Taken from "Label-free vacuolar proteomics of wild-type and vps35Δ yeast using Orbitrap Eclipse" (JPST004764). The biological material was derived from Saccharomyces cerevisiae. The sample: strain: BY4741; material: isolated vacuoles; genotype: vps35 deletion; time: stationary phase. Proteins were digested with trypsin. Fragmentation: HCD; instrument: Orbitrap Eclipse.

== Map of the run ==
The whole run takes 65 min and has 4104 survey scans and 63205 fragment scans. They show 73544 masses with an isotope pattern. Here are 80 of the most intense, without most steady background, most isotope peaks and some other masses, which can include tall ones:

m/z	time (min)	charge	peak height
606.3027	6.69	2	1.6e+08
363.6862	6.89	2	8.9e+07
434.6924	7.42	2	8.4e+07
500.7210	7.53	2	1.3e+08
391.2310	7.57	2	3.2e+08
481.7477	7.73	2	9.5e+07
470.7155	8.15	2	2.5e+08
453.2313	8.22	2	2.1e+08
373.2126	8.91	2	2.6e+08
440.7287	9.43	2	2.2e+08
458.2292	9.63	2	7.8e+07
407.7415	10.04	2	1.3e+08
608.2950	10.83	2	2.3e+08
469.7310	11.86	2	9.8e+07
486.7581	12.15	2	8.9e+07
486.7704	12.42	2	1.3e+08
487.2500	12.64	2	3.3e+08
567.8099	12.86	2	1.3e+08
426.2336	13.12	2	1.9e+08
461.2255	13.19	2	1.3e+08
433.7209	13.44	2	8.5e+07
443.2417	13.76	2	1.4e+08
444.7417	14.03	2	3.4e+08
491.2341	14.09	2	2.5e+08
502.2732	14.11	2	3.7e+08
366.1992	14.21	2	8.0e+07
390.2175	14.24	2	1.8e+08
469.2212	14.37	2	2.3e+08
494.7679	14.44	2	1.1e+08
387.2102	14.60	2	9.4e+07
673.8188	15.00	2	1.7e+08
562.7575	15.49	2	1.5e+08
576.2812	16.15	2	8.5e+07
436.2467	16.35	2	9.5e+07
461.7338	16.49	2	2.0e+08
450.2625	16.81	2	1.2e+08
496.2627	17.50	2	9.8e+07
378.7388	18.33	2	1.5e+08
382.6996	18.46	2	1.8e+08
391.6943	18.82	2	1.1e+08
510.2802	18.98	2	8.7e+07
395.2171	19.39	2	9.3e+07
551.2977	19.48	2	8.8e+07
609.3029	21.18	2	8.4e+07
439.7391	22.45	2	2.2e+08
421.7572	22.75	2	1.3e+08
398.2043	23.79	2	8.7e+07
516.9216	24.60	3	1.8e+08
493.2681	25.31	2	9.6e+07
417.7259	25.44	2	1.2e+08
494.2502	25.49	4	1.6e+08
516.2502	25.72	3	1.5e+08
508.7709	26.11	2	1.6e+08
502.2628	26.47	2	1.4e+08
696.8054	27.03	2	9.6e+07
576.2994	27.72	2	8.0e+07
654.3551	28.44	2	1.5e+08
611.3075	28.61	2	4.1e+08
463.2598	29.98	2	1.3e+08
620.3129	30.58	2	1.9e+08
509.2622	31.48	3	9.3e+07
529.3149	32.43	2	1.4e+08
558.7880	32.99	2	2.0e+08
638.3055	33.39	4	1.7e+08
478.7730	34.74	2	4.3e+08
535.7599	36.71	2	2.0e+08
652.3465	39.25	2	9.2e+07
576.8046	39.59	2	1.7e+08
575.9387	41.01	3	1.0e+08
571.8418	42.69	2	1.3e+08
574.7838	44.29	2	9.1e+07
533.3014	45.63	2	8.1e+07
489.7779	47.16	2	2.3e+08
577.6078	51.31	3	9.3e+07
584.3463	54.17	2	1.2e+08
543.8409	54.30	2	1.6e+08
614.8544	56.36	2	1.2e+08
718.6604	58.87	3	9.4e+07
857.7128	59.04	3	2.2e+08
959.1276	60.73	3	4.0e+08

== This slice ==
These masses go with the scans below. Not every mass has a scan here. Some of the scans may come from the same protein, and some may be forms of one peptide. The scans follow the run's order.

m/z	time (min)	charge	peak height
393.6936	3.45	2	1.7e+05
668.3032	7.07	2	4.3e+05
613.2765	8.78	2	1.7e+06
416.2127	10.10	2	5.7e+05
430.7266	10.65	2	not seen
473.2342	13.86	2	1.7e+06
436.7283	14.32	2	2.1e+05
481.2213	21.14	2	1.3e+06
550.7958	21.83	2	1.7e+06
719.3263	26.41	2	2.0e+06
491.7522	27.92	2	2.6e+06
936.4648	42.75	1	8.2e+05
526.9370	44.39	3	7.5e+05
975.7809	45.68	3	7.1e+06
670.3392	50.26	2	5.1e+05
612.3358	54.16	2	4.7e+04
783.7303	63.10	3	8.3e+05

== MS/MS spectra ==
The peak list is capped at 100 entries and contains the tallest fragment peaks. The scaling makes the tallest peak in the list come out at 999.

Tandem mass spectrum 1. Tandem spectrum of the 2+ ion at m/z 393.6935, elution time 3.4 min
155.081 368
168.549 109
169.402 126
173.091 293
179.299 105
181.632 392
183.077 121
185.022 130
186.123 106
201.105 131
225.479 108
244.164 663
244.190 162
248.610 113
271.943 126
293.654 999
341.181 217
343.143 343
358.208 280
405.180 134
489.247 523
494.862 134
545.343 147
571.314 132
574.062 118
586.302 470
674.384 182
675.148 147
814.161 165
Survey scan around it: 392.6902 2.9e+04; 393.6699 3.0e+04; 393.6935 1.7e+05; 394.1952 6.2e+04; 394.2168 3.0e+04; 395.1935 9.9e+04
Proposed sequence: [+42.0106]-MSAPNPK
Confidence: 30%
Could also be: n/a
Fragment annotation:
244.164	y2
358.208	y3
341.181	y3-NH3

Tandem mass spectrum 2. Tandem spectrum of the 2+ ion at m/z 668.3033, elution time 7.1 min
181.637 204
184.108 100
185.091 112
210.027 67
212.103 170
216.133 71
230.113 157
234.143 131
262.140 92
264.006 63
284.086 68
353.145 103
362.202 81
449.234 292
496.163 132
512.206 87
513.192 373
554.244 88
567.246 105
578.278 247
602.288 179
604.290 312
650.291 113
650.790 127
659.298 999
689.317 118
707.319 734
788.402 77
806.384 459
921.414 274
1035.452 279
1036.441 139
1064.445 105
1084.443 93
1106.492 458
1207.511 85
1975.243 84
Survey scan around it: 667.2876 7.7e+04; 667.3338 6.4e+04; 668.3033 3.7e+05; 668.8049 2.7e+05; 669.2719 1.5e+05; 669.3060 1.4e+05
Proposed sequence: QTANDVEESQSK
Confidence: 99%
Could also be: n/a
Fragment annotation:
659.298	precursor-H2O(2+)
707.319	y6
806.384	y7
1106.492	y10
513.192	b5-NH3
449.234	y4
1035.452	y9
921.414	y8
578.278	y5
212.103	b2-H2O
230.113	b2
234.143	y2
1084.443	b10-H2O
512.206	b5-H2O
362.202	y3
216.133	y2-H2O

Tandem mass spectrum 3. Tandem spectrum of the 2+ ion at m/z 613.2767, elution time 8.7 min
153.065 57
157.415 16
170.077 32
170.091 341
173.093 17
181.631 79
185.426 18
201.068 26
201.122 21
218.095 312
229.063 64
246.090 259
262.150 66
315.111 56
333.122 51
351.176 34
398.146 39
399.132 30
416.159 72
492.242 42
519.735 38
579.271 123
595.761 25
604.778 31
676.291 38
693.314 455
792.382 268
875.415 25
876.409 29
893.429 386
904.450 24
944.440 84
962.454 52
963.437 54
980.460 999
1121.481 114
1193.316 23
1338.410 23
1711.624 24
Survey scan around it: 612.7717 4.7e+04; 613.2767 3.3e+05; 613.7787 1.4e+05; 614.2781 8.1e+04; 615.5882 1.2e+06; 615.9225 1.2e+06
Proposed sequence: NMSTVNSTESR
Confidence: 99%
Could also be: n/a
Fragment annotation:
980.460	y9
693.314	y6
893.429	y8
218.095	a2
792.382	y7
246.090	b2
579.271	y5
416.159	b4-H2O
262.150	y2
229.063	b2-NH3
315.111	b3-H2O
963.437	y9-NH3
962.454	y9-H2O
333.122	b3
492.242	y4
676.291	y6-NH3
876.409	y8-NH3
875.415	y8-H2O
201.122	int. TV

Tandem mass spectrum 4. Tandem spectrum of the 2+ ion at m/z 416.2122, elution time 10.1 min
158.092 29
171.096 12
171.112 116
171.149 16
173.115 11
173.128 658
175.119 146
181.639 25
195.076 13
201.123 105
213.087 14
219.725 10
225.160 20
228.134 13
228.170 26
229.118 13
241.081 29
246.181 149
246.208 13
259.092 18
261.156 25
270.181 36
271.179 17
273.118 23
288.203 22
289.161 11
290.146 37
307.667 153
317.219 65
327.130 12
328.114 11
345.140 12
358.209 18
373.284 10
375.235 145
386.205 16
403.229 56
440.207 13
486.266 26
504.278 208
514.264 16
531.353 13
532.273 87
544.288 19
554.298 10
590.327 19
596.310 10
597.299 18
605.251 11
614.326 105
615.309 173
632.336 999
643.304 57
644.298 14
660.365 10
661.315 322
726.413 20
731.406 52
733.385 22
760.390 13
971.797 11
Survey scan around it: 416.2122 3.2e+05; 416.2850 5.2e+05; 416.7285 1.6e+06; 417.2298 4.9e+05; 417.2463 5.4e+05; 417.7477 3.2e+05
Proposed sequence: AVEEIDR
Confidence: 99%
Could also be: n/a
Fragment annotation:
661.315	y5
175.119	y1
171.112	b2
532.273	y4
643.304	y5-H2O
403.229	y3
290.146	y2
158.092	y1-NH3
273.118	y2-NH3
514.264	y4-H2O
386.205	y3-NH3
760.390	y6

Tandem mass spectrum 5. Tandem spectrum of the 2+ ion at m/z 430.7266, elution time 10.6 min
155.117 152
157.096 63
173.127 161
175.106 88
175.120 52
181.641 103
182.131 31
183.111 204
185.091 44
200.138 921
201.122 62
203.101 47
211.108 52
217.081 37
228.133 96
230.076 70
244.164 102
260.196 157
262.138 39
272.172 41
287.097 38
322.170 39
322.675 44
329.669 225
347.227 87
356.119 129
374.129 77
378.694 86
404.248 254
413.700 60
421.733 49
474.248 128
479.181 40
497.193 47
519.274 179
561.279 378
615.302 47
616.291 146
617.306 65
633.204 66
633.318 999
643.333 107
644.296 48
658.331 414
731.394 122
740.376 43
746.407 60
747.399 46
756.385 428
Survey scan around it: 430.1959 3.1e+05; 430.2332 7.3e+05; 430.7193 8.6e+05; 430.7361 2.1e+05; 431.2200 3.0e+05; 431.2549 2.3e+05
Proposed sequence: NINDGSLK
Confidence: 99%
Could also be: n/a
Fragment annotation:
633.318	y6
200.138	a2
404.248	y4
183.111	int. SL-H2O
519.274	y5
173.127	int. SL-CO
260.196	y2
616.291	y6-NH3
228.133	b2
347.227	y3
374.129	int. NDGS
230.076	int. ND
201.122	int. SL
746.407	y7
211.108	b2-NH3
615.302	y6-H2O
497.193	b5-NH3
287.097	int. NDG

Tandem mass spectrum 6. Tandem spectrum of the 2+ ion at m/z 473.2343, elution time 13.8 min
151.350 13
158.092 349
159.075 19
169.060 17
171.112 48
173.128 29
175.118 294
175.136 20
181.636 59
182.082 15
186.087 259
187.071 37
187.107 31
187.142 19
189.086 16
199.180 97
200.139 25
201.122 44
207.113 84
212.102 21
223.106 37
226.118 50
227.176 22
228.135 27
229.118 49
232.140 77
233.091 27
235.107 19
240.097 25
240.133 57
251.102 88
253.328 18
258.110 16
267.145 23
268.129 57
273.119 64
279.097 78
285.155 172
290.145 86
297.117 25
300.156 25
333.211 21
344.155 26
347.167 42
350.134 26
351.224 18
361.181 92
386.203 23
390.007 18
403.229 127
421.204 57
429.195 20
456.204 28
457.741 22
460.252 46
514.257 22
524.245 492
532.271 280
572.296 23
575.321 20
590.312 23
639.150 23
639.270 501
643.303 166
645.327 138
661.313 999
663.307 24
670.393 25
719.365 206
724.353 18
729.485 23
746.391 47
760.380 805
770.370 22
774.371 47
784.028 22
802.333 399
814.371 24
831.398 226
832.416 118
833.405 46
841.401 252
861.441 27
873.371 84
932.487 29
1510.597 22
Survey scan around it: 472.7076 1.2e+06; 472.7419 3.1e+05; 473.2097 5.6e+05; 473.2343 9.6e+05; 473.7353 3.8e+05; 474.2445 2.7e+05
Against scan 4, the neutral mass is about 114.04 Da heavier. The peaks in common include scan 4's y1, y2, y3, y4, y5 and y6. Shifted by that mass: scan 4's b2 to 285.155 (b3 here).
Proposed sequence: NAVEEIDR
Confidence: 99%
Could also be: n/a
Fragment annotation:
661.313	y5
760.380	y6
158.092	a2
175.118	y1
532.271	y4
186.087	b2
285.155	b3
643.303	y5-H2O
403.229	y3
290.145	y2
273.119	y2-NH3
268.129	b3-NH3
229.118	int. VE
171.112	int. AV
201.122	int. VE-CO
300.156	int. AVE
386.203	y3-NH3
267.145	b3-H2O
514.257	y4-H2O
429.195	int. AVEE
169.060	b2-NH3

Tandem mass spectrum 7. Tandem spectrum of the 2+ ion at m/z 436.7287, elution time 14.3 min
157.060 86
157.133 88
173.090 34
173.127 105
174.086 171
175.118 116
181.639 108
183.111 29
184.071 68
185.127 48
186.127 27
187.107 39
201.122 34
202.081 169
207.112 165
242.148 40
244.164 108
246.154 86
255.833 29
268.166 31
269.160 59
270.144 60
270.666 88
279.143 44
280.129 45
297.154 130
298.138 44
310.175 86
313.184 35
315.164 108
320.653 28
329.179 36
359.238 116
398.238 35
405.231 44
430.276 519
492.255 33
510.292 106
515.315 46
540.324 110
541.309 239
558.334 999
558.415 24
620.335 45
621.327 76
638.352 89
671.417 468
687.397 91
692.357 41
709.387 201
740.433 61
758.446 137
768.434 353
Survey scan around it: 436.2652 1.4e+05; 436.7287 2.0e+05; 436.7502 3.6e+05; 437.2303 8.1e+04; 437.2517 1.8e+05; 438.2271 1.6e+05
Proposed sequence: YAQSLYK
Confidence: 85%
Could also be: n/a
Fragment annotation:
709.387	y6
207.112	a2
510.292	y4
638.352	y5
310.175	y2
621.327	y5-NH3
620.335	y5-H2O
692.357	y6-NH3
Probable second peptide in the scan: NSIQAIAR (2+), giving y1 175.118, b2 202.081, y2 246.154, b3 315.164, y3 359.238, y4 430.276, y5 558.334, y6 671.417

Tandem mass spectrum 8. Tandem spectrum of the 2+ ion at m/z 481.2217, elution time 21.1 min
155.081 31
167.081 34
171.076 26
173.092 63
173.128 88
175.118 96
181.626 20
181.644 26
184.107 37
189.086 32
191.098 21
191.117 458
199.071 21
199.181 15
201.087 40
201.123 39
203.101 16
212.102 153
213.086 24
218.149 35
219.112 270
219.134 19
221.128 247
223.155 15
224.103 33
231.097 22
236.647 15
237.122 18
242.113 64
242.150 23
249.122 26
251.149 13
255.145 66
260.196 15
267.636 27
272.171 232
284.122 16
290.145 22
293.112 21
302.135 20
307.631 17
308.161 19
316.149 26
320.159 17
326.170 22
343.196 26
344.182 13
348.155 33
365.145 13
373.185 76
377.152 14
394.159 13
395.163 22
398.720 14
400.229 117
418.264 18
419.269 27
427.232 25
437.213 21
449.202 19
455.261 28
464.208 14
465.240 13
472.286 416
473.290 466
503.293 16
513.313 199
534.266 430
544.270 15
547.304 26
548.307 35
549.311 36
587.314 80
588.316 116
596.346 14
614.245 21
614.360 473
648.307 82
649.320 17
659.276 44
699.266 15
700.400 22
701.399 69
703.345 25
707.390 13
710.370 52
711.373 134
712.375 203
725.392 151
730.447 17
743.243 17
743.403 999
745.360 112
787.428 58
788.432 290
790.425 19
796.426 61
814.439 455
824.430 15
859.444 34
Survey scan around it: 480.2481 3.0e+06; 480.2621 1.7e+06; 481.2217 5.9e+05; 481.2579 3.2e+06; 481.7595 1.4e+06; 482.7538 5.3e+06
Proposed sequence: ESPNPFDR
Confidence: 90%
Could also be: n/a
Fragment annotation:
534.266	y4
745.360	y6
175.118	y1
648.307	y5
373.185	y6(2+)
189.086	a2
267.636	y4(2+)
290.145	y2
199.071	b2-H2O
437.213	y3
Probable second peptide in the scan: FAETLQPR (2+), giving b2 219.112, y2 272.171, b3 348.155, y3 400.229, b4 449.202, y4 513.313, y5 614.360, y6 743.403, y7 814.439

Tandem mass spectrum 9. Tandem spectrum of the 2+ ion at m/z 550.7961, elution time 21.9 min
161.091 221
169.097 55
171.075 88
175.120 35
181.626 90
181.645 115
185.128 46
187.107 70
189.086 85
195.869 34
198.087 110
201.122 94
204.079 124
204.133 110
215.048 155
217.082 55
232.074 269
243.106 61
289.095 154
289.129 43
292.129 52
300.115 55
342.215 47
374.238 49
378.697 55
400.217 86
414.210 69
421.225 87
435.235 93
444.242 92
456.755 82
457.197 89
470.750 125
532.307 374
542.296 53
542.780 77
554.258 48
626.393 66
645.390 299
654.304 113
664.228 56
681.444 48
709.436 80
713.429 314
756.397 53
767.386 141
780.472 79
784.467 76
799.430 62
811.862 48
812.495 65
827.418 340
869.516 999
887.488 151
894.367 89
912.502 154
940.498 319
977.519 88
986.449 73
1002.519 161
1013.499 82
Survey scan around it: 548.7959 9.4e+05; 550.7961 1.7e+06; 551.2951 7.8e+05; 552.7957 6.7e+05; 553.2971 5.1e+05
Proposed sequence: AC[+57.0215]GVSRPVIAA
Confidence: 99%
Could also be: n/a
Fragment annotation:
869.516	y9
827.418	b8
940.498	b9
713.429	y7
232.074	b2
161.091	y2
289.095	b3
912.502	a9
470.750	b9(2+)
204.079	a2
187.107	int. VS
414.210	b8(2+)
626.393	y6
812.495	y8
169.097	int. VS-H2O
185.128	int. IA

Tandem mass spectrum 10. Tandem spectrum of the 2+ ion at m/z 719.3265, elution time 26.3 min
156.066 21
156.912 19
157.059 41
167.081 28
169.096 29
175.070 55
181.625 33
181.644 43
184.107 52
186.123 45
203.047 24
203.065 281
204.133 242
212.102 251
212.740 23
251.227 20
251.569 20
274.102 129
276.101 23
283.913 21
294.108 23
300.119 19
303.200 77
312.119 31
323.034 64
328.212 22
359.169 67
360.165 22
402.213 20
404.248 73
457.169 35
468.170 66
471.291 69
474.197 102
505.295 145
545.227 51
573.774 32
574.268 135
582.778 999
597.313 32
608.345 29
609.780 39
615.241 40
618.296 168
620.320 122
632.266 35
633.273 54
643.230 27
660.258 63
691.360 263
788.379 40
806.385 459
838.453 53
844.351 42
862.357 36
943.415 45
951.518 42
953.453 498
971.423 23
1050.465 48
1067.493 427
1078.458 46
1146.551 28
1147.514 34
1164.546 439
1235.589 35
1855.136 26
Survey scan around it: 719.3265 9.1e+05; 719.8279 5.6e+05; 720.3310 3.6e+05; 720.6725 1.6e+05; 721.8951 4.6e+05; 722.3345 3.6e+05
Proposed sequence: SDAPNFDADTTVGK
Confidence: 99%
Could also be: n/a
Fragment annotation:
582.778	y11(2+)
953.453	y9
806.385	y8
1164.546	y11
1067.493	y10
203.065	b2
691.360	y7
212.102	int. PN
204.133	y2
618.296	y12(2+)
505.295	y5
574.268	y11-NH3(2+)
274.102	b3
620.320	y6
474.197	int. PNFD
303.200	y3
404.248	y4
359.169	int. PNF
468.170	b5-NH3
660.258	int. PNFDAD
175.070	a2
184.107	int. PN-CO
1050.465	y10-NH3
186.123	y2-H2O
615.241	b6-NH3
788.379	y8-H2O
609.780	y12-NH3(2+)
1235.589	y12
632.266	b6
1147.514	y11-NH3
573.774	y11-H2O(2+)
169.096	int. AP

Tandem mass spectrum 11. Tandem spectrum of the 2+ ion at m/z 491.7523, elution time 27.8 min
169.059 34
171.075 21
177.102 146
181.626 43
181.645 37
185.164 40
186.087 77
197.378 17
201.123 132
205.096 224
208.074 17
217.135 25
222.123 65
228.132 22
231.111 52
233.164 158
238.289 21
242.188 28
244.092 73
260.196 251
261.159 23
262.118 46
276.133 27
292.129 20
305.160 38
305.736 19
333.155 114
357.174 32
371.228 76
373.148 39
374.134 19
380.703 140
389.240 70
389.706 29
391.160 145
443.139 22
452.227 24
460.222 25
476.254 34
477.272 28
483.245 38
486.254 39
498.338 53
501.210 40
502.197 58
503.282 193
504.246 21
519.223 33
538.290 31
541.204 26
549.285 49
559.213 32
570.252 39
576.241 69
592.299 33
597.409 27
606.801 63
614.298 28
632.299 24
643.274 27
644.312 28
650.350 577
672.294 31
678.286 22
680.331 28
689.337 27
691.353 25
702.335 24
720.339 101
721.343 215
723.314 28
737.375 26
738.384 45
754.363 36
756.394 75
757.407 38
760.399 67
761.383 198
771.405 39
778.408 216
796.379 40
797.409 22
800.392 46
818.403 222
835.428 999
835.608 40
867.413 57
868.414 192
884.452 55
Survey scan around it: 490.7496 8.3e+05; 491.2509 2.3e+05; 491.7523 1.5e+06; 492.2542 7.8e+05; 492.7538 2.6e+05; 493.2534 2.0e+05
Proposed sequence: FGQFNEIK
Confidence: 99%
Could also be: n/a
Fragment annotation:
835.428	y7
650.350	y5
260.196	y2
205.096	b2
818.403	y7-NH3
778.408	y6
761.383	y6-NH3
503.282	y4
177.102	a2
391.160	int. FNE
380.703	y6-H2O(2+)
333.155	b3
186.087	int. GQ
371.228	y3-H2O
244.092	int. NE
389.240	y3
760.399	y6-H2O
262.118	int. FN
486.254	y4-NH3
373.148	int. FNE-H2O
305.160	a3
357.174	int. NEI
389.706	y6(2+)
723.314	b6
242.188	y2-H2O
276.133	int. QF
504.246	int. FNEI

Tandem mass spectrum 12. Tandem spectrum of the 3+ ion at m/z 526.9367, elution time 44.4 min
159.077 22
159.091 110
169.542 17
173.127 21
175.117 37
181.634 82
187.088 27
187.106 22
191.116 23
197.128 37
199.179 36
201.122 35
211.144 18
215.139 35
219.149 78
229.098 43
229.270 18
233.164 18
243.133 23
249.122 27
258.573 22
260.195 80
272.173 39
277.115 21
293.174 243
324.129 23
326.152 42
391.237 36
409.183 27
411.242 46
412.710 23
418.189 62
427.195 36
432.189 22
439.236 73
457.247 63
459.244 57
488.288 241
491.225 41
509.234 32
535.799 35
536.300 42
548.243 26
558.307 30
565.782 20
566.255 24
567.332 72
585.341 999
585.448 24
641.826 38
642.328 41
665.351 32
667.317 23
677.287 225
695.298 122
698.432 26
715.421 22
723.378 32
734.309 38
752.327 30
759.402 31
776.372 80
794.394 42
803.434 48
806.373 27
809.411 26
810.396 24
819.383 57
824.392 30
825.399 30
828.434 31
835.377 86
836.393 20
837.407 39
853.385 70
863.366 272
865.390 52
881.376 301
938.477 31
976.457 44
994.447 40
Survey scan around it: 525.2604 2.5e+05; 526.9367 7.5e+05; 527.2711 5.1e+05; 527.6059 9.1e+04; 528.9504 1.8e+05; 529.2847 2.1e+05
Proposed sequence: ELEHGEWIPPMIK
Confidence: 99%
Could also be: n/a
Fragment annotation:
585.341	y5
881.376	b7
863.366	b7-H2O
293.174	y5(2+)
488.288	y4
677.287	b6-H2O
695.298	b6
159.091	imm W
260.195	y2
439.236	int. IPPM
853.385	a7
976.457	b8-H2O
229.098	int. PM
326.152	int. PPM
491.225	b4-H2O
391.237	y3
215.139	a2
509.234	b4
548.243	b5-H2O
698.432	y6
566.255	b5
324.129	int. EHG
243.133	b2
432.189	b7-H2O(2+)
211.144	int. IP

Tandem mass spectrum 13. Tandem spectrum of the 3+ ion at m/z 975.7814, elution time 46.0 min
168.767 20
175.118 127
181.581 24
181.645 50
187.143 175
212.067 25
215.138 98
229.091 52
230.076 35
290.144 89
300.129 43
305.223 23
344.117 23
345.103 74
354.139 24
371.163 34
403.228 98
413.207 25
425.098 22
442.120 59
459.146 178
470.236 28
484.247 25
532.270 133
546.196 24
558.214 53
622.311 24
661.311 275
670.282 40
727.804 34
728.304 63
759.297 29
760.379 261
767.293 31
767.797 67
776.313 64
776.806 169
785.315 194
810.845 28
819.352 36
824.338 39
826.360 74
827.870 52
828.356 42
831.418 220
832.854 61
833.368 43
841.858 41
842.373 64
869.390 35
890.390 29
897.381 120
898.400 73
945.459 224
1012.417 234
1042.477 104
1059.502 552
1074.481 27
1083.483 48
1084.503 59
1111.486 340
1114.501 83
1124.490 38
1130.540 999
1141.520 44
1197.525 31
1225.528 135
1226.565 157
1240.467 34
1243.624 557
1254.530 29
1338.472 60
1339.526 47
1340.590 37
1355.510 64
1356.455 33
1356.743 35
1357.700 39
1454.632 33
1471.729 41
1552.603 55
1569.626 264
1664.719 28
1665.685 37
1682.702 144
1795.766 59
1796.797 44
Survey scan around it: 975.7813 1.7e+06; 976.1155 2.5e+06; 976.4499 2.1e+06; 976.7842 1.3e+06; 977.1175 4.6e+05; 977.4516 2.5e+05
Compared with scan 6, this peptide measures about 1979.87 Da heavier. Shared peaks include that scan's y1, y2, y3, y4, y5 and y6.
Proposed sequence: TLTDEHEADVNNDDIIANNAVEEIDR
Confidence: 99%
Could also be: n/a
Fragment annotation:
1130.540	y10
1243.624	y11
1059.502	y9
1111.486	b10
661.311	y5
1569.626	b14
760.379	y6
1012.417	b9
945.459	y8
831.418	y7
785.315	b14(2+)
459.146	int. NNDD
187.143	a2
776.806	b14-NH3(2+)
1682.702	b15
1225.528	b11
532.270	y4
175.118	y1
897.381	b8
1042.477	y9-NH3
215.138	b2
403.228	y3
290.144	y2
345.103	int. NDD
826.360	b7
898.400	b16(2+)
776.313	b14-H2O(2+)
832.854	b15-H2O(2+)
1552.603	b14-NH3
229.091	int. NN
1083.483	b20(2+)
300.129	int. ANN
841.858	b15(2+)
1471.729	y13
670.282	b12(2+)
1124.490	b21-NH3(2+)
1665.685	b15-NH3
869.390	a8
230.076	int. ND
727.804	b13(2+)
371.163	int. ANNA
1197.525	b22(2+)
1074.481	b20-H2O(2+)
622.311	y11(2+)
344.117	int. NND

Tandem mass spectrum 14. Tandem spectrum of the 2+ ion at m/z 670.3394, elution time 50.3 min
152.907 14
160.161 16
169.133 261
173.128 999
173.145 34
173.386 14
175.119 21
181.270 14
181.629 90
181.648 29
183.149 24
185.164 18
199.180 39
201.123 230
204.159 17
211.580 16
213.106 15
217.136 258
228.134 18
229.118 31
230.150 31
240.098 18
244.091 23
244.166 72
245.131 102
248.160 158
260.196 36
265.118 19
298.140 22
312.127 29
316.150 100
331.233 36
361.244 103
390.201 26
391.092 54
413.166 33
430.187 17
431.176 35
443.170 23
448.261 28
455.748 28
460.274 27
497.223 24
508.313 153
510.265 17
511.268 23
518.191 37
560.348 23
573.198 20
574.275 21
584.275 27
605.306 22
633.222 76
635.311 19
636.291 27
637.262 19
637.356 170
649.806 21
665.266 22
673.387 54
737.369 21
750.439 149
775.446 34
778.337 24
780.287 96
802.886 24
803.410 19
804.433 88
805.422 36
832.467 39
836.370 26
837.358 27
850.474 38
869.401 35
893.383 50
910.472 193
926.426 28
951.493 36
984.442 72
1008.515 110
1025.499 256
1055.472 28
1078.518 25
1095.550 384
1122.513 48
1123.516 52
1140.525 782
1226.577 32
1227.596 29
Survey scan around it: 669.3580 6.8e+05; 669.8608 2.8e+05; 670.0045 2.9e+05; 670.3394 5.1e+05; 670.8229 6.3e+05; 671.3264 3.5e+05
Proposed sequence: LMSGFMNVEALK
Confidence: 99%
Could also be: n/a
Fragment annotation:
1095.550	y10
217.136	a2
1008.515	y9
245.131	b2
804.433	y7
673.387	y6
951.493	y8
260.196	y2
331.233	y3
1226.577	y11
460.274	y4
1078.518	y10-NH3

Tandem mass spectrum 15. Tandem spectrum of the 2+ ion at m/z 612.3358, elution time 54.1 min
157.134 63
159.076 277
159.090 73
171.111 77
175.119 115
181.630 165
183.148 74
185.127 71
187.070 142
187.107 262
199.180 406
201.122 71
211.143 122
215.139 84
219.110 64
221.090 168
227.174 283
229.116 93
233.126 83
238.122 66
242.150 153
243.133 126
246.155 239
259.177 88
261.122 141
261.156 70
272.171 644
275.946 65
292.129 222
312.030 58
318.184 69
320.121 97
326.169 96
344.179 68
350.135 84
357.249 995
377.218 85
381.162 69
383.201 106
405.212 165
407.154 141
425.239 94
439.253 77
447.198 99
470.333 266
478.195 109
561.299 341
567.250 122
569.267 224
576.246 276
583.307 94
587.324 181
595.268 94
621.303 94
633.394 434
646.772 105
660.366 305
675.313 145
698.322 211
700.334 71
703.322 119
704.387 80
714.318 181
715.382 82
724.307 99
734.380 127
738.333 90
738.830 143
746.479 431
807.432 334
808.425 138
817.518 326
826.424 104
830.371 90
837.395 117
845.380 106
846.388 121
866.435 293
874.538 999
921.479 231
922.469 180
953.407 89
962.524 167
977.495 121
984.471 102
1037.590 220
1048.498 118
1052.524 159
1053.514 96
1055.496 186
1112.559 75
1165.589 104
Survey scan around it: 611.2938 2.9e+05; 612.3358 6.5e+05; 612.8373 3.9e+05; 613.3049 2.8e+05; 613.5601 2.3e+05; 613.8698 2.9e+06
Proposed sequence: DAYGAIYLPLK
Confidence: 99%
Could also be: n/a
Fragment annotation:
874.538	y8
357.249	y3
633.394	y5
746.479	y6
817.518	y7
159.076	a2
470.333	y4
292.129	int. AYG
1037.590	y9
405.212	int. YGAI
242.150	int. GAI
187.070	b2
407.154	b4
478.195	b5
350.135	b3

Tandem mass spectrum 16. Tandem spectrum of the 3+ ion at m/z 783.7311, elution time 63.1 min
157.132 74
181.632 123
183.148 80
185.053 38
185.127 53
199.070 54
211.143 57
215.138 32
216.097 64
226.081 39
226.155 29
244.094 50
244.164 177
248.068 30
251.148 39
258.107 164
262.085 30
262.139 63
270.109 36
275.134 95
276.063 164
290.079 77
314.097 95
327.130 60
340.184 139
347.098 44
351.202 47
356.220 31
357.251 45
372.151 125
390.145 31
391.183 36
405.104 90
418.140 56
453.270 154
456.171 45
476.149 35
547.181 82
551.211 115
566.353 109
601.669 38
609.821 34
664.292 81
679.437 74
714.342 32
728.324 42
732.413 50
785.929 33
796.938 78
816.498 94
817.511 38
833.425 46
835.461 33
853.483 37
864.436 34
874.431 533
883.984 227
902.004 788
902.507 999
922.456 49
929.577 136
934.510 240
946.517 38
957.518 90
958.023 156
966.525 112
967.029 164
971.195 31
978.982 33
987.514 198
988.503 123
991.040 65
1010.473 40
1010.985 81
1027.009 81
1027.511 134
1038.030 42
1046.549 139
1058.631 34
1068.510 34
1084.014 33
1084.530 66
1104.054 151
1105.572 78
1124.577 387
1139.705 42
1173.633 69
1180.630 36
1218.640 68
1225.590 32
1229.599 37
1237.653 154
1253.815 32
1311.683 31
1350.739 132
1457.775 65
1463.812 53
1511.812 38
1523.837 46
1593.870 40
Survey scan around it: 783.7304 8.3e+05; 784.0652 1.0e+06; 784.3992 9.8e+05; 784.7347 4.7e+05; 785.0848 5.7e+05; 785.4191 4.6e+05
Proposed sequence: AADC[+57.0215]EPIEILLHLPLLC[+57.0215]EDK
Confidence: 99%
Could also be: n/a
Fragment annotation:
902.507	y15(2+) M+1
902.004	y15(2+)
874.431	y7
1124.577	y9
987.514	y8
258.107	b3
967.029	y16(2+) M+1
958.023	y16-NH3(2+)
453.270	int. PIEI
1237.653	y10
1104.054	y18(2+)
1046.549	y17(2+)
340.184	int. EPI
1350.739	y11
551.211	y4
966.525	y16(2+)
566.353	int. PIEIL
957.518	y16-H2O(2+)
405.104	int. DC[+57.0215]E
547.181	b5
664.292	y5
796.938	y13(2+)
679.437	int. PIEILL
262.139	y2
418.140	b4
1463.812	y12
732.413	y12(2+)
347.098	int. ADC[+57.0215]
728.324	int. PLLC[+57.0215]ED
1038.030	y17-NH3(2+)
853.483	y14(2+)
391.183	y3
390.145	a4

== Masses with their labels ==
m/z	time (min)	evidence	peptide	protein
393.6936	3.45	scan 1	[+42.0106]-MSAPNPK (only a guess)	SNU13, if the peptide is right
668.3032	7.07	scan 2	QTANDVEESQSK	SET3
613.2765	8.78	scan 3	NMSTVNSTESR	ERP2
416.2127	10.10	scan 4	AVEEIDR	ERP2
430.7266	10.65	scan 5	NINDGSLK	PRX1
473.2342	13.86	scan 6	NAVEEIDR	ERP2
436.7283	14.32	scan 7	YAQSLYK	SET3
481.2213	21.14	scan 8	ESPNPFDR	CNE1
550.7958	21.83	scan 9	AC[+57.0215]GVSRPVIAA	SNU13
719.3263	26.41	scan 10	SDAPNFDADTTVGK	PRX1
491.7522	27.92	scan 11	FGQFNEIK	PRX1
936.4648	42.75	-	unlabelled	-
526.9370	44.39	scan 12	ELEHGEWIPPMIK	CNE1
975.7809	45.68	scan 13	TLTDEHEADVNNDDIIANNAVEEIDR	ERP2
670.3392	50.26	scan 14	LMSGFMNVEALK	CNE1
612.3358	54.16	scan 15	DAYGAIYLPLK	SET3
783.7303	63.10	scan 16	AADC[+57.0215]EPIEILLHLPLLC[+57.0215]EDK	SNU13

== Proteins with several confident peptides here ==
- Scans 2, 7 and 15: 3 peptides of SET domain-containing protein 3 (SET3, P36124). These scans cover residues 270-280, 513-519 and 663-674 of its 751 residues.
- Scans 3, 4, 6 and 13: 4 peptides of Protein ERP2 (ERP2, P39704). These scans cover residues 126-151 and 170-180 of its 215 residues.
- Scans 5, 10 and 11: 3 peptides of Peroxiredoxin PRX1, mitochondrial (PRX1, P34227). These scans cover residues 53-66, 165-172 and 245-252 of its 261 residues.
- Scans 8, 12 and 14: 3 peptides of Calnexin homolog (CNE1, P27825). These scans cover residues 132-143, 316-328 and 463-470 of its 502 residues.
- Scans 9 and 16: 2 peptides of 13 kDa ribonucleoprotein-associated protein (SNU13, P39990). These scans cover residues 55-74 and 90-100 of its 126 residues. Scan 1 may belong here too.